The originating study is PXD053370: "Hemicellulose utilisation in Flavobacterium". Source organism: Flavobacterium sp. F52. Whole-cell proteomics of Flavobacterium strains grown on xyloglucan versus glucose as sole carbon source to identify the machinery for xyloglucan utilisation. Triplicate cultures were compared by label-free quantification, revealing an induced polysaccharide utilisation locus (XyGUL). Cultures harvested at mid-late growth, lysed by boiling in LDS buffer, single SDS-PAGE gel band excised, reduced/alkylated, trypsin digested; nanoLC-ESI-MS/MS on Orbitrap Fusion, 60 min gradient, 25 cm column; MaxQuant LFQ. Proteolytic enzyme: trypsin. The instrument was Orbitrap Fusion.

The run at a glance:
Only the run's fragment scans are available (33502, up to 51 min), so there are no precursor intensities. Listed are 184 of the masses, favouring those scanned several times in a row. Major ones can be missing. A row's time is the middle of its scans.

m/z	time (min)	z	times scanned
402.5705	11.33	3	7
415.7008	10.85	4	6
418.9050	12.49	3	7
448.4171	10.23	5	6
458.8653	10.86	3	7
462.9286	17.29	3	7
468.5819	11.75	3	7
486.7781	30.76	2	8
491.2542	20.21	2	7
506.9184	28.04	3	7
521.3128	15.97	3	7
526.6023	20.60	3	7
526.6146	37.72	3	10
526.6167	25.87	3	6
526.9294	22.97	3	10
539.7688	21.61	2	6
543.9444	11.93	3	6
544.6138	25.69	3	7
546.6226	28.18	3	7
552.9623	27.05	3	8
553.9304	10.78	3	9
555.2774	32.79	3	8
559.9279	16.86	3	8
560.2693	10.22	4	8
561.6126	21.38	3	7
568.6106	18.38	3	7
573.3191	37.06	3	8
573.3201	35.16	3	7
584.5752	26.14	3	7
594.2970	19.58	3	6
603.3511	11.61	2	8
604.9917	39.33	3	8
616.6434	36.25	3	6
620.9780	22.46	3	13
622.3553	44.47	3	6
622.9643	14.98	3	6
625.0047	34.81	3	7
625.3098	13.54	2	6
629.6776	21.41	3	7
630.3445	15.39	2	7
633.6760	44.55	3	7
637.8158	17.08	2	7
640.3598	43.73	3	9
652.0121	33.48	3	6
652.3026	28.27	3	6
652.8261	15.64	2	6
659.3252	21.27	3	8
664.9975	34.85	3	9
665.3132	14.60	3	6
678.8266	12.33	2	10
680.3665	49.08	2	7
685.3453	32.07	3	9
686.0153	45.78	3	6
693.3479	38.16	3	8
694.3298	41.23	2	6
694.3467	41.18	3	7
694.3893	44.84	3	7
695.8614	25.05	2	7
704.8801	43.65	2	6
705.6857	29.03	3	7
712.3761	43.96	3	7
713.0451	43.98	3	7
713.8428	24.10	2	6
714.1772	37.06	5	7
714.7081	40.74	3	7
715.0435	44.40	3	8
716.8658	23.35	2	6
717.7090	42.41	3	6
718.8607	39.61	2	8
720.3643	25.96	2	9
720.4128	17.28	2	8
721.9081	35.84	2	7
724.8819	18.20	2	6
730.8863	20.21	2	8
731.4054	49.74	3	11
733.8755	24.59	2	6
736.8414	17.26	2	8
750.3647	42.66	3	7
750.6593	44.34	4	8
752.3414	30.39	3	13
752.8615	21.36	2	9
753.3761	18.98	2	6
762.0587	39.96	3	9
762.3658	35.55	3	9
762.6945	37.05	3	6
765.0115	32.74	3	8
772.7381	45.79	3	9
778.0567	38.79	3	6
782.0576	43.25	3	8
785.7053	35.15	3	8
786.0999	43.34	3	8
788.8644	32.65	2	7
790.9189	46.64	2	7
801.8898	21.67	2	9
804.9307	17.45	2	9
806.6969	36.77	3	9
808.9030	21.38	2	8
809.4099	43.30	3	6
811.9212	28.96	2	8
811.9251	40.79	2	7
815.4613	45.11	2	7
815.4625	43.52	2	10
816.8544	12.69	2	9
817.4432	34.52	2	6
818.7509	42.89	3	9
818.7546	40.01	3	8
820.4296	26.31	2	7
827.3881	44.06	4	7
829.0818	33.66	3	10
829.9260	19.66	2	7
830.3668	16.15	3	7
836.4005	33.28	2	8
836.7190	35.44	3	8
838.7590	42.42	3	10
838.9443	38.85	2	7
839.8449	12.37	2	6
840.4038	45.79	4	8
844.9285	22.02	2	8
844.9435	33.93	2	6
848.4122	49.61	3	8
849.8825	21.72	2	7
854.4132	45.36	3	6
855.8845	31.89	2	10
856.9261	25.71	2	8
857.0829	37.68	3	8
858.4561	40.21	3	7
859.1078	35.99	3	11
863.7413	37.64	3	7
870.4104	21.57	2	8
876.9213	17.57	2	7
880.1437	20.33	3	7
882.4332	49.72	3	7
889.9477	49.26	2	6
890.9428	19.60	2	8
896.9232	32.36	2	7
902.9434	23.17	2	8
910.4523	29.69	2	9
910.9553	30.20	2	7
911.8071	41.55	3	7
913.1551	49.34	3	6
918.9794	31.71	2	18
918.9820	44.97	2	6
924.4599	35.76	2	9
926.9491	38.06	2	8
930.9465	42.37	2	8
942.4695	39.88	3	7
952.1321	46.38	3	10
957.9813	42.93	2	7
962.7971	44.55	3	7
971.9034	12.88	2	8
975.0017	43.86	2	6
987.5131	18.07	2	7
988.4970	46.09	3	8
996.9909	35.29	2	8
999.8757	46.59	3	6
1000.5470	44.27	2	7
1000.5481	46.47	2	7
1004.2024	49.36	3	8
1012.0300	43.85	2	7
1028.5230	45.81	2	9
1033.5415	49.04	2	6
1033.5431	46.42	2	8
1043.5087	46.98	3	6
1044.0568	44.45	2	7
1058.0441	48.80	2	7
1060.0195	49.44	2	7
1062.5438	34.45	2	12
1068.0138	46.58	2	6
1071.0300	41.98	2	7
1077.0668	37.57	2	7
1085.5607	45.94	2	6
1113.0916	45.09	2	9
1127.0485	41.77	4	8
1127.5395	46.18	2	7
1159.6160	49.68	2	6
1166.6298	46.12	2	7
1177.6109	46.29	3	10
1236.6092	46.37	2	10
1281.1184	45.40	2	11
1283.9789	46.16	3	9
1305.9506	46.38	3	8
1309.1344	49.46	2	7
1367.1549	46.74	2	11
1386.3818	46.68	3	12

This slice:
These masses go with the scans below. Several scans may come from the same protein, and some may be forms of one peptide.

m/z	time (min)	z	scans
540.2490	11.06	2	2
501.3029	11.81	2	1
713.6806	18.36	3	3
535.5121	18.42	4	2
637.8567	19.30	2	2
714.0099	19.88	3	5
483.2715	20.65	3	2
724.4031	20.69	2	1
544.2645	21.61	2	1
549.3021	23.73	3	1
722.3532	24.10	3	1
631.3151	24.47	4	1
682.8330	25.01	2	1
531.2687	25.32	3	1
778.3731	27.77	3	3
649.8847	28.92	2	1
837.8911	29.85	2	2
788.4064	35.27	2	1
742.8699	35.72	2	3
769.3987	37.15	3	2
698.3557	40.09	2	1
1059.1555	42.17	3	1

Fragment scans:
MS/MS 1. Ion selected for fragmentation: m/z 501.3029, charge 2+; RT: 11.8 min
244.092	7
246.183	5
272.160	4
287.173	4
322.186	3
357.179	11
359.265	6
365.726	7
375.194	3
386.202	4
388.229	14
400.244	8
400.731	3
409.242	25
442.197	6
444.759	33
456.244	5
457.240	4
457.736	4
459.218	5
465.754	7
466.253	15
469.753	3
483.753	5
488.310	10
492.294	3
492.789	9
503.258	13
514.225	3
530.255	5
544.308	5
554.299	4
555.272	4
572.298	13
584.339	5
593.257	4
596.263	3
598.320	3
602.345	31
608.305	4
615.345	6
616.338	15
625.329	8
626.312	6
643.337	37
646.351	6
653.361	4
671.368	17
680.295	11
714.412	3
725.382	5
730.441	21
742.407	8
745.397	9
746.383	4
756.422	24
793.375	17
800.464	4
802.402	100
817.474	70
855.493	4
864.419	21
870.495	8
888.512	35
Best match: LASKNEIVK
ID confidence: 99%
Protein: Large ribosomal subunit protein uL15 (rplO, A0A1G5J7W1, Flavobacterium anhuiense)
Interpreted peaks: internal NE 244.092, y(2) 246.183, b(3) 272.160, internal ASK 287.173, internal NEI 357.179, y(3) 359.265, y(6)++ 365.726, y(7)-NH3++ 400.731, y(7)++ 409.242, y(8)++ 444.759, internal NEIV 456.244, internal SKNE 459.218, y(4) 488.310, precursor-H2O++ 492.294, precursor-NH3++ 492.789, y(5)-H2O 584.339, y(5) 602.345, a(6) 615.345, b(6)-H2O 625.329, b(6)-NH3 626.312, b(6) 643.337, y(6) 730.441, b(7) 756.422, y(7) 817.474, b(8) 855.493, y(8)-H2O 870.495, y(8) 888.512

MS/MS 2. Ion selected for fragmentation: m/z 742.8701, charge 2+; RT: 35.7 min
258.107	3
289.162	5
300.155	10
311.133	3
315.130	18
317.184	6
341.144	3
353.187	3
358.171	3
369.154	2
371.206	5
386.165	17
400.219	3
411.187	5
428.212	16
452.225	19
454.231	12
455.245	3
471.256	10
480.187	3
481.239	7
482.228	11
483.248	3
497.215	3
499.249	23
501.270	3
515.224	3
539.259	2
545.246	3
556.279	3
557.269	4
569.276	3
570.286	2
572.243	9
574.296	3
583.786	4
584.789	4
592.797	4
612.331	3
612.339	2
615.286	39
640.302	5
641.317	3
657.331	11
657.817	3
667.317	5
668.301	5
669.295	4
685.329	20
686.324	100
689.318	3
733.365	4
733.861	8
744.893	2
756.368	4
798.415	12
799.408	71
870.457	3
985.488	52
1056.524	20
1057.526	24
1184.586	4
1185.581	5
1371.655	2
Best match: IGEQAWIAYYNR with an M+1 precursor
ID confidence: 90%
Protein: Starch-binding associating with outer membrane (SAMN02927916_3563, A0ABY0LZJ9, Flavobacterium anhuiense)
Interpreted peaks: internal EQ 258.107, y(2) 289.162, b(3) 300.155, internal GEQ 315.130, internal AWI 371.206, internal GEQA 386.165, a(4) 400.219, b(4)-NH3 411.187, b(4) 428.212, y(3) 452.225, a(5) 471.256, b(5)-H2O 481.239, b(5)-NH3 482.228, b(5) 499.249, internal EQAW 515.224, y(9)++ 592.797, y(4) 615.286, a(6) 657.331, b(6)-H2O 667.317, b(6)-NH3 668.301, y(5)-NH3 669.295, b(6) 685.329, y(5) 686.324, precursor-H2O++ 733.365, precursor-NH3++ 733.861, b(7) 798.415, y(6) 799.408, y(7) 985.488, y(8) 1056.524, y(8) isotope 1057.526, y(9) 1184.586, y(9) isotope 1185.581

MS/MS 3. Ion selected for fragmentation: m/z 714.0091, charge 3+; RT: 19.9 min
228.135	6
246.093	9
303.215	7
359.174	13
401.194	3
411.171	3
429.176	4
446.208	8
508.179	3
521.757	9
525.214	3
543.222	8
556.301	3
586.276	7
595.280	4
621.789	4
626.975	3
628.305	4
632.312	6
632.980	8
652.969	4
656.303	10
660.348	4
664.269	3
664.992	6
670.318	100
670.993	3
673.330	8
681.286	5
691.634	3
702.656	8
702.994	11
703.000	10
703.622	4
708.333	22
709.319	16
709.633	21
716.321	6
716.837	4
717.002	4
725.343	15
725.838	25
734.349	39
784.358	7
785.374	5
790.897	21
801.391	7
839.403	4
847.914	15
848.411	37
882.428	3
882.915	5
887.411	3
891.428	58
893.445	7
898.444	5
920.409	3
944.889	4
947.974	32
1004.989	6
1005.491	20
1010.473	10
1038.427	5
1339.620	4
Best match: MNLSNLQPAEGSTHNQN(+0.98)KR
ID confidence: 70%
Runners-up: MNLSNLQPAEGSTHN(+0.98)QNKR [20%]; MNLSNLQPAEGSTHNQ(+0.98)NKR [10%]
The site of the modification is ambiguous.
Protein: Large ribosomal subunit protein uL15 (rplO, A0A1G5J7W1, Flavobacterium anhuiense)
Interpreted peaks (first sequence): internal NL 228.135, b(2) 246.093, y(2) 303.215, b(3) 359.174, b(4)-NH3 429.176, b(4) 446.208, y(9)++ 521.757, b(5)-NH3 543.222, y(10)++ 586.276, y(11)++ 621.789, y(17)+++ 632.312, b(6)-NH3 656.303, y(5) 660.348, y(12)++ 670.318, b(6) 673.330, precursor-NH3+++ 708.333, y(13)-H2O++ 725.343, y(13)-NH3++ 725.838, y(13)++ 734.349, b(7)-NH3 784.358, y(14)++ 790.897, b(7) 801.391, y(15)-NH3++ 839.403, y(15)++ 847.914, y(16)-H2O++ 882.428, y(16)-NH3++ 882.915, y(16)++ 891.428, b(8) 898.444, y(17)++ 947.974, y(18)++ 1004.989, y(12) 1339.620

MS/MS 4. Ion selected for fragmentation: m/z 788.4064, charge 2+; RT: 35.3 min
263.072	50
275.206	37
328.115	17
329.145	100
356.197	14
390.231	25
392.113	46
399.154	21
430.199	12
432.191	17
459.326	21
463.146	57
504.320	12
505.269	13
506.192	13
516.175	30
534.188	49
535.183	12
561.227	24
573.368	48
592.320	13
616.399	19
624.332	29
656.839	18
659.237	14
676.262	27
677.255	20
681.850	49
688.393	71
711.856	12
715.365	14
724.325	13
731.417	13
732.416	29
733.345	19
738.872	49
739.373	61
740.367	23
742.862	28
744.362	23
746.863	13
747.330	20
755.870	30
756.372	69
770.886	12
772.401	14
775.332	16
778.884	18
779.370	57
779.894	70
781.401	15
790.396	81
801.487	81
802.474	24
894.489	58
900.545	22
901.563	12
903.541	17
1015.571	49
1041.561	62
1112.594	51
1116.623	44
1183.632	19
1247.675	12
Best match: VNDMTDVIDNALKK
ID confidence: 99%
Interpreted peaks: y(2) 275.206, b(3) 329.145, y(4) 459.326, b(5) 561.227, y(5) 573.368, y(11)++ 624.332, b(6)-NH3 659.237, b(6) 676.262, y(12)++ 681.850, y(6) 688.393, b(13)++ 715.365, y(13)++ 738.872, y(13)++ isotope 739.373, a(7) 747.330, b(7) 775.332, precursor-NH3++ 779.894, y(7) 801.487, y(8) 900.545, y(9) 1015.571, y(10) 1116.623, y(11) 1247.675
Another precursor seems to contribute: M(+15.99)DEAAFYDLIDKK (2+, m/z 787.87): y(3) 390.231, b(3) 392.113, b(4) 463.146, b(5) 534.188, y(5) 616.399, y(7) 894.489, y(8) 1041.561, y(9) 1112.594, y(10) 1183.632

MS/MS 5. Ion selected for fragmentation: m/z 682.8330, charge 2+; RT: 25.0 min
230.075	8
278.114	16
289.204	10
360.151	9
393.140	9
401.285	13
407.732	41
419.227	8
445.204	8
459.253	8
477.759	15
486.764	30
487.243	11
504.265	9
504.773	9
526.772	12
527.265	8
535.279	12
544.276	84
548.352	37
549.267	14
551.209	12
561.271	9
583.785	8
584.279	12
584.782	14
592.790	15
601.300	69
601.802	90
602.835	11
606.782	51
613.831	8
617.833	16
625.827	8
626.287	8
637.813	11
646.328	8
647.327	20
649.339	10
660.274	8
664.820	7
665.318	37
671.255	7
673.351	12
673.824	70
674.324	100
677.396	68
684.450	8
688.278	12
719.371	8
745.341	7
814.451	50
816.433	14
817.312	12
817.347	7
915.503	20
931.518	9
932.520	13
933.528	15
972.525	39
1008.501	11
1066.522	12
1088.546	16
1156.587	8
Best match: YNDGTHEFILR
ID confidence: 99%
Interpreted peaks: internal ND 230.075, b(2) 278.114, b(3) 393.140, y(3) 401.285, y(6)++ 407.732, y(8)-H2O++ 477.759, y(8)++ 486.764, y(9)-H2O++ 535.279, y(9)++ 544.276, y(4) 548.352, b(5) 551.209, y(10)-NH3++ 592.790, y(10)++ 601.300, y(10)++ isotope 601.802, a(6) 660.274, precursor-H2O++ 673.824, precursor-NH3++ 674.324, y(5) 677.396, b(6) 688.278, y(6) 814.451, b(7) 817.312, y(7) 915.503, y(8) 972.525

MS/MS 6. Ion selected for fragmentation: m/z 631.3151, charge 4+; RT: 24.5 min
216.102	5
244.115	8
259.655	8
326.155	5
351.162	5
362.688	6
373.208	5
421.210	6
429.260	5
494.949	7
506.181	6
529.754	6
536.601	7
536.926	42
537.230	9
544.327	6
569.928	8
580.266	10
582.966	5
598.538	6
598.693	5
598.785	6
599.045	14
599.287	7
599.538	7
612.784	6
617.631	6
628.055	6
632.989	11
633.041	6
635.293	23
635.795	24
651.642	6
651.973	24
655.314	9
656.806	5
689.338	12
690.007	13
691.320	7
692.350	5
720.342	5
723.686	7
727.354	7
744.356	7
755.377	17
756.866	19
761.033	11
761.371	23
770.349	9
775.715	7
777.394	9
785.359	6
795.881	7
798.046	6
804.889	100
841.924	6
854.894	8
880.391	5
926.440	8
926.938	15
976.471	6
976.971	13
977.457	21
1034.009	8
Best match: unknown

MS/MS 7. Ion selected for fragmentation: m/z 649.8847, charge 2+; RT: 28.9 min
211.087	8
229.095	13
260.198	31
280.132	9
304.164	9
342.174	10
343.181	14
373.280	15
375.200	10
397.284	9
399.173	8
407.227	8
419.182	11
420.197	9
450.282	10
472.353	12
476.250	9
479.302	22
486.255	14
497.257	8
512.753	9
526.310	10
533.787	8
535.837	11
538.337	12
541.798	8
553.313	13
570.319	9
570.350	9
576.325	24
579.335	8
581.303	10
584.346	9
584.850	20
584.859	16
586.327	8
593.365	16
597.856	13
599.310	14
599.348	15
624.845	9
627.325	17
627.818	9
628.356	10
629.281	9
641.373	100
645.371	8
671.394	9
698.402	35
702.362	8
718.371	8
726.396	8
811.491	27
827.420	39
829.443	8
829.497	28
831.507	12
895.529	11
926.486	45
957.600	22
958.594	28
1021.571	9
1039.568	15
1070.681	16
Best match: NNLKEVEVILK
ID confidence: 99%
Protein: ATP phosphoribosyltransferase (hisG, A0A444VYC7, Flavobacterium anhuiense)
Interpreted peaks: b(2)-H2O 211.087, b(2) 229.095, y(2) 260.198, b(3) 342.174, y(3) 373.280, y(4) 472.353, y(8)++ 479.302, internal KEVE 486.255, y(9)++ 535.837, b(5)-H2O 581.303, y(10)-NH3++ 584.346, b(5) 599.310, precursor-NH3++ 641.373, y(7)-H2O 811.491, b(7) 827.420, y(7) 829.497, b(8) 926.486, y(8) 957.600, b(9)-H2O 1021.571, b(9) 1039.568, y(9) 1070.681

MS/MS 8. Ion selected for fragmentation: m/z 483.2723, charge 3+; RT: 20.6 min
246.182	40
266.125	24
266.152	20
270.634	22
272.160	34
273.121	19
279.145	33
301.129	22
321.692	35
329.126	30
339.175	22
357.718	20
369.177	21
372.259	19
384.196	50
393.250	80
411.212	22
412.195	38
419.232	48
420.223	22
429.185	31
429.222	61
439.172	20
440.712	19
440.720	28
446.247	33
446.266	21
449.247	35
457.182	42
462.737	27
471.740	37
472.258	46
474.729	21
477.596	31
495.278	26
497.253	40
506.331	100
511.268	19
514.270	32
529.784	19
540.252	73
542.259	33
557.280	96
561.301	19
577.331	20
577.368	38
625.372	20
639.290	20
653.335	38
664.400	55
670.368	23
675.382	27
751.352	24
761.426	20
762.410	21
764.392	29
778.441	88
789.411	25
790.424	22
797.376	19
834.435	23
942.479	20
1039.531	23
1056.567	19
Best match: KYHQINSALFVK
ID confidence: 99%
Protein: Xaa-Pro aminopeptidase (SAMN02927916_1183, A0ABY0LG73, Flavobacterium anhuiense)
Interpreted peaks: y(2) 246.182, internal HQ 266.125, b(4)-NH3++ 270.634, internal SAL 272.160, b(4)++ 279.145, internal YH 301.129, b(6)-NH3++ 384.196, y(3) 393.250, b(3)-H2O 411.212, b(3)-NH3 412.195, internal YHQ 429.185, b(3) 429.222, y(8)++ 446.266, b(8)-H2O++ 462.737, b(8)++ 471.740, precursor-NH3+++ 477.596, y(4) 506.331, b(4)-NH3 540.252, b(4) 557.280, y(5) 577.368, b(5)-NH3 653.335, y(6) 664.400, b(5) 670.368, y(7) 778.441, b(8) 942.479

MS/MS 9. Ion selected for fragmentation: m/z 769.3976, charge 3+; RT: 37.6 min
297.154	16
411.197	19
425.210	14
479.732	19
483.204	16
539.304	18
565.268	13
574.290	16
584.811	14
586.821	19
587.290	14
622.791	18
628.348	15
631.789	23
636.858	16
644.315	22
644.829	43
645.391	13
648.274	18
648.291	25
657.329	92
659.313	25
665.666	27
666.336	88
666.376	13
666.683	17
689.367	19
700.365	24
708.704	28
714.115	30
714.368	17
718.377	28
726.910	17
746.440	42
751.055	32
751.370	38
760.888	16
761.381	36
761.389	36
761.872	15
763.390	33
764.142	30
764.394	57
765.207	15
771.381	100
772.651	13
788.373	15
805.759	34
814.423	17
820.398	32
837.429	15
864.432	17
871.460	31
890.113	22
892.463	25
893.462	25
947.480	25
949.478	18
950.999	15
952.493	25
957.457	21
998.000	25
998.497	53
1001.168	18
Best match: unknown
Several fragments fit a peptide of similar m/z: AFGKDEISVKPNGVLDNLTLHYPNEAAR (4+, m/z 767.89): y(6) 657.329, b(7) 761.381, y(7) 820.398, b(9) 947.480, y(8) 957.457

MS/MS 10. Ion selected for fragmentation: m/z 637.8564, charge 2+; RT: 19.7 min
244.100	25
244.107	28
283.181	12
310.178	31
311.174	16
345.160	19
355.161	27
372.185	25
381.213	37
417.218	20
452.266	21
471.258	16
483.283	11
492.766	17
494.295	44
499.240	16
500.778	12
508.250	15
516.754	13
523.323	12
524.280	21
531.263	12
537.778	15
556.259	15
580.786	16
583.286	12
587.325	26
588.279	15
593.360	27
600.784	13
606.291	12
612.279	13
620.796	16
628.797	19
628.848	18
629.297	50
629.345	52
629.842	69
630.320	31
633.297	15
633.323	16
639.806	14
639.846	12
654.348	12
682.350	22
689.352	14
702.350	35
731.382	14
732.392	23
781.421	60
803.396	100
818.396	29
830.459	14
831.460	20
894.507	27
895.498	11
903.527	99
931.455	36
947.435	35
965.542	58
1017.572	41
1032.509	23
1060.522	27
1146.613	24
Best match: KENPNVVLAYK
ID confidence: 99%
Interpreted peaks: y(2) 310.178, internal PNV 311.174, b(3)-NH3 355.161, b(3) 372.185, y(3) 381.213, y(8)++ 452.266, b(9)++ 483.283, y(4) 494.295, y(9)-NH3++ 500.778, internal PNVVL 523.323, b(5) 583.286, y(5) 593.360, precursor-H2O++ 628.848, precursor-NH3++ 629.345, precursor-NH3++ isotope 629.842, b(6) 682.350, b(7) 781.421, b(8) 894.507, y(8) 903.527, b(9) 965.542, y(9) 1017.572, y(10) 1146.613
Another precursor seems to contribute: SQLEENLEASR (2+, m/z 638.31): y(6) 689.352, y(7) 818.396, y(8) 947.435, y(9) 1060.522

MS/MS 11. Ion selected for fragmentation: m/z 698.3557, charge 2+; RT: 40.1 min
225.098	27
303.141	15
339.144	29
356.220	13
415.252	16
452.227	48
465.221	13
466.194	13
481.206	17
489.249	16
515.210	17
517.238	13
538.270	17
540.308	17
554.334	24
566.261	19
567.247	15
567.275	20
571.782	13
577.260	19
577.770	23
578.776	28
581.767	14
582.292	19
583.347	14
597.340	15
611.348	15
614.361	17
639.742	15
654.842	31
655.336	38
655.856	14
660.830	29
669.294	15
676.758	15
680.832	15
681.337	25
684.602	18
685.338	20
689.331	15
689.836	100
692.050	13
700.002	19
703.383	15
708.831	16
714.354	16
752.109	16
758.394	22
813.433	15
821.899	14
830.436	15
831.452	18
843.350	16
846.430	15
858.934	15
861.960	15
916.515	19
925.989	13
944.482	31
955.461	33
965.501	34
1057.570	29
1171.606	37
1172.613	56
Best match: SHNINFELFFK
ID confidence: 99%
Interpreted peaks: b(2) 225.098, b(3) 339.144, b(4) 452.227, a(5) 538.270, y(4) 554.334, b(5) 566.261, y(10)++ 654.842, precursor-NH3++ 689.836, y(6)-NH3 813.433, y(6) 830.436, y(7) 944.482, b(8) 955.461, y(8) 1057.570, y(9) 1171.606

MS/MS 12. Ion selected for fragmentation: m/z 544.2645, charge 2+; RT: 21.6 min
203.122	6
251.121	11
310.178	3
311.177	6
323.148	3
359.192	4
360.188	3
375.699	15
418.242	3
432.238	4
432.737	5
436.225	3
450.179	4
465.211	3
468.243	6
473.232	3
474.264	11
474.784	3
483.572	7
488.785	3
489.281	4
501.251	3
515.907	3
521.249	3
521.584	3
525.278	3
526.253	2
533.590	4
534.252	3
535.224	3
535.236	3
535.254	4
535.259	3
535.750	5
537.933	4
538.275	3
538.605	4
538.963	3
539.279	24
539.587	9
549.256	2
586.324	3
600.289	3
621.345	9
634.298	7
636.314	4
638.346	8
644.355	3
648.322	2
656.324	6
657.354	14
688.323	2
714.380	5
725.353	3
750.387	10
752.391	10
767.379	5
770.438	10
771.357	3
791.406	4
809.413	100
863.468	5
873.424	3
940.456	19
Best match: FMGNVAGTYK
ID confidence: 99%
Interpreted peaks: a(2) 251.121, y(2) 310.178, b(4) 450.179, y(4) 468.243, precursor-H2O++ 535.259, precursor-NH3++ 535.750, y(5) 539.279, y(6) 638.346, y(7) 752.391, y(8)-H2O 791.406, y(8) 809.413, y(9) 940.456

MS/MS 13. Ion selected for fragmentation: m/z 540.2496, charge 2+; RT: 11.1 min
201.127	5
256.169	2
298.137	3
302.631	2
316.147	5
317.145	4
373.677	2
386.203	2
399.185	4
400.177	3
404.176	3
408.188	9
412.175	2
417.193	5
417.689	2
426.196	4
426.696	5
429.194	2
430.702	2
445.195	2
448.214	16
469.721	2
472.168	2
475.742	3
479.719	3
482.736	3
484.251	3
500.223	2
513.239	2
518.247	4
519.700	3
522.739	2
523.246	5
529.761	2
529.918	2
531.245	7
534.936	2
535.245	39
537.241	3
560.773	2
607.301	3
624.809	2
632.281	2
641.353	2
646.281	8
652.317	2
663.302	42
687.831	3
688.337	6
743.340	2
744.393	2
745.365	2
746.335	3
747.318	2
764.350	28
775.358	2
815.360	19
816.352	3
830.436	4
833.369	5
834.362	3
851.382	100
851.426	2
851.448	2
Best match: DISTQSSGER
ID confidence: 99%
Interpreted peaks: b(3)-H2O 298.137, b(3) 316.147, internal STQ 317.145, y(7)-H2O++ 373.677, b(4)-H2O 399.185, internal STQS 404.176, b(4) 417.193, y(8)++ 426.196, y(4) 448.214, y(9)++ 482.736, precursor-H2O++ 531.245, y(5) 535.245, b(6) 632.281, y(6)-NH3 646.281, y(6) 663.302, y(7)-H2O 746.335, y(7)-NH3 747.318, y(7) 764.350, y(8)-H2O 833.369, y(8)-NH3 834.362, y(8) 851.382

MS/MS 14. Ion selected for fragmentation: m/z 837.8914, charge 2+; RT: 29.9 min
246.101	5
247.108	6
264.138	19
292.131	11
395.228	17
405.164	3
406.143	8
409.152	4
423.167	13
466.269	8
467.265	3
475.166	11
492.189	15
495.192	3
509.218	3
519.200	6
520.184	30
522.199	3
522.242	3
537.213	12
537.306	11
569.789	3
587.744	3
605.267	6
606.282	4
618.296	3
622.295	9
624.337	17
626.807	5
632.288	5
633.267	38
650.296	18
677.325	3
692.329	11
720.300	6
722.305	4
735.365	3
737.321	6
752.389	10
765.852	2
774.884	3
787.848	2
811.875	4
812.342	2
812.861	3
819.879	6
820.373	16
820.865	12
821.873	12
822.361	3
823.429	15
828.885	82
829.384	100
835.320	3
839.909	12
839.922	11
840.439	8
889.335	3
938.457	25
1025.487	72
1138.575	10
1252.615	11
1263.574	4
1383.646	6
Best match: QYMNLSDAQSAAFTK
ID confidence: 99%
Interpreted peaks: a(2) 264.138, b(2) 292.131, y(3) 395.228, b(3)-H2O 405.164, b(3)-NH3 406.143, internal YMN 409.152, b(3) 423.167, y(4) 466.269, a(4) 509.218, b(4)-H2O 519.200, b(4)-NH3 520.184, b(4) 537.213, y(5) 537.306, y(11)++ 569.789, y(12)-NH3++ 618.296, y(6) 624.337, y(12)++ 626.807, b(5)-H2O 632.288, b(5)-NH3 633.267, b(5) 650.296, y(13)++ 692.329, b(6)-NH3 720.300, y(7)-NH3 735.365, b(6) 737.321, y(7) 752.389, y(8) 823.429, precursor-H2O++ 828.885, precursor-NH3++ 829.384, b(7)-NH3 835.320, y(9) 938.457, y(10) 1025.487, y(11) 1138.575, y(12) 1252.615, y(13) 1383.646

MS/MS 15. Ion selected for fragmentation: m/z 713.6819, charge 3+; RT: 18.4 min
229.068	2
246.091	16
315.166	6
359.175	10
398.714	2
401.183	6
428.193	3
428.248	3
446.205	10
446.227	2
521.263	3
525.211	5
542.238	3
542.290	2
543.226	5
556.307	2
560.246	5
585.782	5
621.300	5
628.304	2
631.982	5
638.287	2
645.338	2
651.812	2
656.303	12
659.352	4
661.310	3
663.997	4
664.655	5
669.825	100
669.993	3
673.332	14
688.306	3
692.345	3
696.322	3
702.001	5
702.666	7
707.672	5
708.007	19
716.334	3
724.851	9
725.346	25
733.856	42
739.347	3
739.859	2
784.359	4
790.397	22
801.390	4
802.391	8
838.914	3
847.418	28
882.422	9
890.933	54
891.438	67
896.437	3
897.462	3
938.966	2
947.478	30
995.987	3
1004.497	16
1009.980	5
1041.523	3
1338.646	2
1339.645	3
Best match: MNLSNLQPAEGSTHNQNKR
ID confidence: 99%
Protein: Large ribosomal subunit protein uL15 (rplO, A0A1G5J7W1, Flavobacterium anhuiense)
Interpreted peaks: b(2) 246.091, internal NLS 315.166, b(3) 359.175, y(6)++ 398.714, b(4)-H2O 428.193, internal LSNL 428.248, b(4) 446.205, y(9)++ 521.263, b(5)-H2O 542.238, b(5)-NH3 543.226, b(5) 560.246, y(10)++ 585.782, y(11)++ 621.300, y(17)+++ 631.982, a(6) 645.338, b(6)-NH3 656.303, y(5) 659.352, y(12)-NH3++ 661.310, y(12)++ 669.825, b(6) 673.332, precursor-H2O+++ 707.672, precursor-NH3+++ 708.007, y(13)-H2O++ 724.851, y(13)-NH3++ 725.346, y(13)++ 733.856, b(7)-NH3 784.359, y(14)++ 790.397, b(7) 801.390, y(15)++ 847.418, y(16)-NH3++ 882.422, y(16)++ 890.933, y(16)++ isotope 891.438, y(7) 897.462, y(17)-NH3++ 938.966, y(17)++ 947.478, y(18)-NH3++ 995.987, y(18)++ 1004.497, y(9) 1041.523, y(12) 1338.646, y(12) isotope 1339.645

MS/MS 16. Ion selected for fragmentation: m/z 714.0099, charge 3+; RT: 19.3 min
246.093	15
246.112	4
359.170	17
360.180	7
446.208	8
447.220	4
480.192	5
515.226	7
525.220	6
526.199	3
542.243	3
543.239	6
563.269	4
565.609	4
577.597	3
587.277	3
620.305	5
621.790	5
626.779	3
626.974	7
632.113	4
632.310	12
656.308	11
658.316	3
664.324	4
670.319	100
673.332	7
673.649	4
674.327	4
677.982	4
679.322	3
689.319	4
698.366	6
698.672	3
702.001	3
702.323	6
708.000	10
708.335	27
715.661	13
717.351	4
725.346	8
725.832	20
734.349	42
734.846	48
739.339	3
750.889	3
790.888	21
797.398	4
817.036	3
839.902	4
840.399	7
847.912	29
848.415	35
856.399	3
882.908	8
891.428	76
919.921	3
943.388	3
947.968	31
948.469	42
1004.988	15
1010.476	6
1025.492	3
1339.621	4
Best match: MNLSNLQPAEGSTHN(+0.98)QNKR
ID confidence: 40%
Runners-up: MNLSNLQPAEGSTHNQN(+0.98)KR [40%]; MNLSNLQPAEGSTHNQ(+0.98)NKR [15%]
The site of the modification is ambiguous.
Protein: Large ribosomal subunit protein uL15 (rplO, A0A1G5J7W1, Flavobacterium anhuiense)
Interpreted peaks (first sequence): b(2) 246.093, b(3) 359.170, b(4) 446.208, b(5)-H2O 542.243, internal PAEGST 543.239, y(11)++ 621.790, b(6)-NH3 656.308, y(12)++ 670.319, b(6) 673.332, precursor-H2O+++ 708.000, precursor-NH3+++ 708.335, y(13)-H2O++ 725.346, y(13)-NH3++ 725.832, y(13)++ 734.349, y(13)++ isotope 734.846, y(14)++ 790.888, y(6) 797.398, y(15)++ 847.912, y(15)++ isotope 848.415, y(16)-NH3++ 882.908, y(16)++ 891.428, y(17)++ 947.968, y(17)++ isotope 948.469, y(18)++ 1004.988, y(12) 1339.621

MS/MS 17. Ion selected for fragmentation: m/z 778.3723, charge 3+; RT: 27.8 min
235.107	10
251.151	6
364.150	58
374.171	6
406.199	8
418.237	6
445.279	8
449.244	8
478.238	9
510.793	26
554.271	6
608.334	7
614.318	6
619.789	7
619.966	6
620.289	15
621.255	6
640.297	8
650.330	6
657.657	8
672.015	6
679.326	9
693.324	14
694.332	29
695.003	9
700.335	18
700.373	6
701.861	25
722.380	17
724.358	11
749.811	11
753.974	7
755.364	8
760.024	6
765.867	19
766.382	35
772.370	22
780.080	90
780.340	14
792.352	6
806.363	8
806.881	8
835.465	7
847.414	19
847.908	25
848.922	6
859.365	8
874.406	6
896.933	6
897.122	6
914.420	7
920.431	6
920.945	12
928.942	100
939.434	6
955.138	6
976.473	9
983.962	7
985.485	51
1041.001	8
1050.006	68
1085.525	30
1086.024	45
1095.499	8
Best match: YAEIYYEHEDGKINYAGLGK
ID confidence: 99%
Interpreted peaks: b(2) 235.107, b(3) 364.150, internal EIY 406.199, y(8)++ 418.237, y(5) 445.279, y(10)++ 510.793, y(6) 608.334, b(5) 640.297, y(18)+++ 700.335, y(7) 722.380, precursor-H2O+++ 772.370, b(13)++ 806.363, y(8) 835.465, y(15)++ 847.414, y(15)++ isotope 847.908, y(16)-NH3++ 920.431, y(16)++ 928.942, y(17)-H2O++ 976.473, y(17)++ 985.485, y(18)-H2O++ 1041.001, y(18)++ 1050.006, y(19)++ 1085.525, y(19)++ isotope 1086.024

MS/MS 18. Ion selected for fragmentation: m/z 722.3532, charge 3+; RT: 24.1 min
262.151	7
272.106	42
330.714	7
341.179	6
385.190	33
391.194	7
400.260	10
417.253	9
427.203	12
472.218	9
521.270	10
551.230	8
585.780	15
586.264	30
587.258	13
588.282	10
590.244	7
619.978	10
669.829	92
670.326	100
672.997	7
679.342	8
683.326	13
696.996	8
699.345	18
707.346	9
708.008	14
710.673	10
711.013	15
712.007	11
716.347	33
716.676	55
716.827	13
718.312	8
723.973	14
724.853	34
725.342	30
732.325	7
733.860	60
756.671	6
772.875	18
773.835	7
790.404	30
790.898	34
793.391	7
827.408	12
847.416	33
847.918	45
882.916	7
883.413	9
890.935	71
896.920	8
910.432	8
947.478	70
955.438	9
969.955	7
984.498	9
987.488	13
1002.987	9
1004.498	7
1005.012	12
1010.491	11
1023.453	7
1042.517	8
Relative to scan 15, the neutral mass is about 26.01 Da heavier. Recurring here: that scan's y(10)++, y(12)++, y(13)++, y(14)++, y(15)++, y(16)++, y(17)++ and y(18)++. Moved by the same mass: that scan's b(2) to 272.106, b(3) to 385.190, b(4) to 472.218, b(5) to 586.264, b(6) to 699.345.
Best match: (+26.02)-MNLSNLQPAEGSTHNQNKR
ID confidence: 85%
Protein: Large ribosomal subunit protein uL15 (rplO, A0A1G5J7W1, Flavobacterium anhuiense)
Interpreted peaks: b(2) 272.106, b(3) 385.190, y(3) 417.253, b(4) 472.218, y(9)++ 521.270, y(10)++ 585.780, b(5) 586.264, y(12)++ 669.829, y(12)++ isotope 670.326, b(6) 699.345, precursor-H2O+++ 716.347, precursor-NH3+++ 716.676, y(13)-H2O++ 724.853, y(13)-NH3++ 725.342, y(13)++ 733.860, y(14)++ 790.404, y(14)++ isotope 790.898, b(7) 827.408, y(15)++ 847.416, y(15)++ isotope 847.918, y(16)++ 890.935, y(17)++ 947.478, y(8) 984.498, y(18)++ 1004.498

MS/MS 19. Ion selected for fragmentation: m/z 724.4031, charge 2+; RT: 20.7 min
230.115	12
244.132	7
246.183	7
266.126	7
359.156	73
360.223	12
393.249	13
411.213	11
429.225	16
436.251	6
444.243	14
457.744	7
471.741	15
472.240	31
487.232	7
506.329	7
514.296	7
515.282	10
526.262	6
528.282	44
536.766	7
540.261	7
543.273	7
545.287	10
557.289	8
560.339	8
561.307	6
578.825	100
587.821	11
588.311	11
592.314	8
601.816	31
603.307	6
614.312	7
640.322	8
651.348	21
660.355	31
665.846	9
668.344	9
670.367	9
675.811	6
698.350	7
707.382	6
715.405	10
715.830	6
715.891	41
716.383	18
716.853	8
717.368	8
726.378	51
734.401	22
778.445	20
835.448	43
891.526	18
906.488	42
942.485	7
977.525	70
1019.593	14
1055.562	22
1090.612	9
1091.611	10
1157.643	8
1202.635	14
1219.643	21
The same neutral mass as scan 8, at another charge and at about the same time. The peaks in common include that scan's b(4), b(5), b(8), b(8)++, y(2), y(3), y(4) and y(7).
Best match: KYHQINSALFVK
ID confidence: 99%
Protein: Xaa-Pro aminopeptidase (SAMN02927916_1183, A0ABY0LG73, Flavobacterium anhuiense)
Interpreted peaks: y(2) 246.183, internal HQ 266.126, y(3) 393.249, b(3)-H2O 411.213, b(3) 429.225, b(8)++ 471.741, y(4) 506.329, b(9)++ 528.282, b(4)-NH3 540.261, b(4) 557.289, y(5)-NH3 560.339, y(10)++ 578.825, b(10)++ 601.816, b(11)++ 651.348, y(11)++ 660.355, b(5) 670.367, precursor-H2O++ 715.405, precursor-NH3++ 715.891, y(7) 778.445, y(8) 891.526, b(8) 942.485, y(9) 1019.593, b(9) 1055.562, b(10) 1202.635
Another precursor seems to contribute: TQEIAATSSTVNVK (2+, m/z 724.88): b(2) 230.115, b(3) 359.156, y(3) 360.223, b(4) 472.240, b(5) 543.273, b(6) 614.312, y(7) 734.401, y(8) 835.448, y(9) 906.488, y(10) 977.525, y(11) 1090.612, y(12) 1219.643

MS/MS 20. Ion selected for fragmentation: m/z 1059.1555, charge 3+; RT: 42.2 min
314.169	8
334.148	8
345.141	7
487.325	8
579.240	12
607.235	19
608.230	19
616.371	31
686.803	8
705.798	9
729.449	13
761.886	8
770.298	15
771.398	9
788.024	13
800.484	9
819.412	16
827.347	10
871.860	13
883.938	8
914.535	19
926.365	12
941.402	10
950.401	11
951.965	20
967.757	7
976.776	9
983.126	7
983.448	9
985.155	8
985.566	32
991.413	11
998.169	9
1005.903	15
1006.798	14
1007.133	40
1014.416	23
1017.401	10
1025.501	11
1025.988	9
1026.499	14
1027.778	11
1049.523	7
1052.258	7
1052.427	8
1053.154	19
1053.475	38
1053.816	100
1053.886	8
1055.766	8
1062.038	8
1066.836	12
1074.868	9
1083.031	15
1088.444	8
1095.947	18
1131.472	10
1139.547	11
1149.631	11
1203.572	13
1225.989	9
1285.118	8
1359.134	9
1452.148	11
Best match: SAADDFYQDIFHENSGTEYANAIELVQK
ID confidence: 99%
Interpreted peaks: internal AIE 314.169, b(4) 345.141, y(4) 487.325, a(6) 579.240, b(6) 607.235, y(5) 616.371, b(12)++ 705.798, y(6) 729.449, y(14)++ 761.886, b(7) 770.298, y(7) 800.484, b(14)++ 827.347, y(8) 914.535, y(17)++ 951.965, y(9) 985.566, b(18)-NH3++ 1005.903, b(18)++ 1014.416, y(18)++ 1025.501, precursor-H2O+++ 1053.154, precursor-NH3+++ 1053.475, precursor-NH3+++ isotope 1053.816, b(19)++ 1095.947, b(20)++ 1131.472, y(20)++ 1139.547, y(21)++ 1203.572, y(22)++ 1285.118

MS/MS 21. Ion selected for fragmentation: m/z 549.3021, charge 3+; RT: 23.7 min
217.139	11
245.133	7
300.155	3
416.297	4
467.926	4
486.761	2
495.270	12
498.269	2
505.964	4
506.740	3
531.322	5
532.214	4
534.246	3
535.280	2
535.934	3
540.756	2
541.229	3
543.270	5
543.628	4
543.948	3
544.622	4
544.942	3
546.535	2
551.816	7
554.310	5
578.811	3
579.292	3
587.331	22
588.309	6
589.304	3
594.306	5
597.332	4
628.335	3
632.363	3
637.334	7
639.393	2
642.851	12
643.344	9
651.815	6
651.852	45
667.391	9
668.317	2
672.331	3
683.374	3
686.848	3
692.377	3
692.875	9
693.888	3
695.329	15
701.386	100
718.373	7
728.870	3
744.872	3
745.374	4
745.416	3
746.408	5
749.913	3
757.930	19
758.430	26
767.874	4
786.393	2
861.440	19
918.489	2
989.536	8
Best match: MIVEALKDNSELRK
ID confidence: 99%
Interpreted peaks: a(2) 217.139, b(2) 245.133, internal VEA 300.155, y(3) 416.297, y(12)+++ 467.926, y(8)-NH3++ 486.761, y(8)++ 495.270, precursor-NH3+++ 543.628, y(9)++ 551.816, y(10)-NH3++ 578.811, y(10)++ 587.331, y(5) 632.363, y(11)-H2O++ 642.851, y(11)-NH3++ 643.344, y(11)++ 651.852, y(12)-H2O++ 692.377, y(12)-NH3++ 692.875, y(12)++ 701.386, y(6) 746.408, y(13)++ 757.930, y(13)++ isotope 758.430, y(7) 861.440, y(8) 989.536

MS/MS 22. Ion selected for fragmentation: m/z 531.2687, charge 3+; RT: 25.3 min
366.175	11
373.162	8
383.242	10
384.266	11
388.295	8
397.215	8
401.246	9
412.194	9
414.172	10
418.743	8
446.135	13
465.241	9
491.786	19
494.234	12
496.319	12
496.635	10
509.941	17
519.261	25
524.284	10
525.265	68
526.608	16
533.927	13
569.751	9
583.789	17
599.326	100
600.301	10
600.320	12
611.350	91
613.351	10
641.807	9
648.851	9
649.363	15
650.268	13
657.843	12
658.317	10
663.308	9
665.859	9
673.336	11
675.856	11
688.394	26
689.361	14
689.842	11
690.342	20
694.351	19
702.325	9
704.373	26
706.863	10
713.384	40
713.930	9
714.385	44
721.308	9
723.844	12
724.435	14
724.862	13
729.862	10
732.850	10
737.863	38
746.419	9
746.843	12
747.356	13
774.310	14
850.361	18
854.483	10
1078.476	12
Best match: VNDM(+15.99)TDVIDNALKK
ID confidence: 90%
Interpreted peaks: y(3) 388.295, y(7)++ 401.246, precursor-CH4SO+++ 509.941, precursor-H2O+++ 525.265, y(6) 688.394, y(12)++ 689.842, y(13)-H2O++ 737.863, b(7)-NH3 774.310

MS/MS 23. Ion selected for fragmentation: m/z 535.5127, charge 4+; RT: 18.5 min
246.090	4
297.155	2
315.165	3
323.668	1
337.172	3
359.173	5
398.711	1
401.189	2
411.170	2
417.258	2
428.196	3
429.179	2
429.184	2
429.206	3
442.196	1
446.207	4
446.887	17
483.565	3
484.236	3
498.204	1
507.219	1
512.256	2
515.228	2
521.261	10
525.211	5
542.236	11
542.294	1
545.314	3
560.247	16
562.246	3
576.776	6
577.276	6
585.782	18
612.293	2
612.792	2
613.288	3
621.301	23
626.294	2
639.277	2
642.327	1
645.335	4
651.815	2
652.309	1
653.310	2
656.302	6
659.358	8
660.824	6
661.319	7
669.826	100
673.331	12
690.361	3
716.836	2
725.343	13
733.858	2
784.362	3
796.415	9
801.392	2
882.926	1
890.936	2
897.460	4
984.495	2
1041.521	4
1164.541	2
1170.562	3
The same neutral mass as scan 15, in a different charge state and at about the same time. Recurring here: that scan's y(7), y(9), y(9)++, y(10)++, y(11)++, y(12)++, y(13)++ and y(16)++.
Best match: MNLSNLQPAEGSTHNQNKR
ID confidence: 99%
Protein: Large ribosomal subunit protein uL15 (rplO, A0A1G5J7W1, Flavobacterium anhuiense)
Interpreted peaks: b(2) 246.090, internal QPA 297.155, internal NLS 315.165, b(3) 359.173, y(6)++ 398.711, y(3) 417.258, b(4)-H2O 428.196, b(4)-NH3 429.179, internal NLSN 429.206, b(4) 446.207, y(12)+++ 446.887, y(8)-NH3++ 484.236, y(9)-H2O++ 512.256, y(9)++ 521.261, b(5)-H2O 542.236, y(4) 545.314, b(5) 560.247, y(10)-H2O++ 576.776, y(10)-H2O++ isotope 577.276, y(10)++ 585.782, y(11)-H2O++ 612.293, y(11)-NH3++ 612.792, y(11)-NH3++ isotope 613.288, y(11)++ 621.301, y(5)-NH3 642.327, a(6) 645.335, b(6)-NH3 656.302, y(5) 659.358, y(12)-H2O++ 660.824, y(12)-NH3++ 661.319, y(12)++ 669.826, b(6) 673.331, y(13)-NH3++ 725.343, y(13)++ 733.858, b(7)-NH3 784.362, y(6) 796.415, b(7) 801.392, y(16)++ 890.936, y(7) 897.460, y(8) 984.495, y(9) 1041.521, y(10) 1170.562

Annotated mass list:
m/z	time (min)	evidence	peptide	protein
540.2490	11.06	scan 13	DISTQSSGER	-
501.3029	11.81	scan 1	LASKNEIVK	rplO
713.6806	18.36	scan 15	MNLSNLQPAEGSTHNQNKR	rplO
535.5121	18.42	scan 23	MNLSNLQPAEGSTHNQNKR	rplO
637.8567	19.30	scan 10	KENPNVVLAYK	-
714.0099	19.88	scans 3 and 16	MNLSNLQPAEGSTHNQN(+0.98)KR (site uncertain)	rplO
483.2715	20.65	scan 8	KYHQINSALFVK	Xaa-Pro aminopeptidase (A0ABY0LG73)
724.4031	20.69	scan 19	KYHQINSALFVK	Xaa-Pro aminopeptidase (A0ABY0LG73)
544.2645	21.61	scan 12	FMGNVAGTYK	-
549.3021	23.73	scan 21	MIVEALKDNSELRK	-
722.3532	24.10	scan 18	(+26.02)-MNLSNLQPAEGSTHNQNKR	rplO
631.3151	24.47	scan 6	unassigned	-
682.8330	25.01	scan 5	YNDGTHEFILR	-
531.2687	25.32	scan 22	VNDM(+15.99)TDVIDNALKK	-
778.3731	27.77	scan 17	YAEIYYEHEDGKINYAGLGK	-
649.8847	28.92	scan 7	NNLKEVEVILK	hisG
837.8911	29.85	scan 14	QYMNLSDAQSAAFTK	-
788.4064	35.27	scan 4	VNDMTDVIDNALKK	-
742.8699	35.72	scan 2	IGEQAWIAYYNR with an M+1 precursor	Starch-binding associating with outer membrane (A0ABY0LZJ9)
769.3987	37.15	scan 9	unassigned	-
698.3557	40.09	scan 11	SHNINFELFFK	-
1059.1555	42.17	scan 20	SAADDFYQDIFHENSGTEYANAIELVQK	-

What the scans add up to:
- Scans 1, 3, 15, 16, 18 and 23: 2 peptides of Large ribosomal subunit protein uL15 (rplO, A0A1G5J7W1, Flavobacterium anhuiense). These scans cover residues 1-19 and 106-114 of its 150 residues.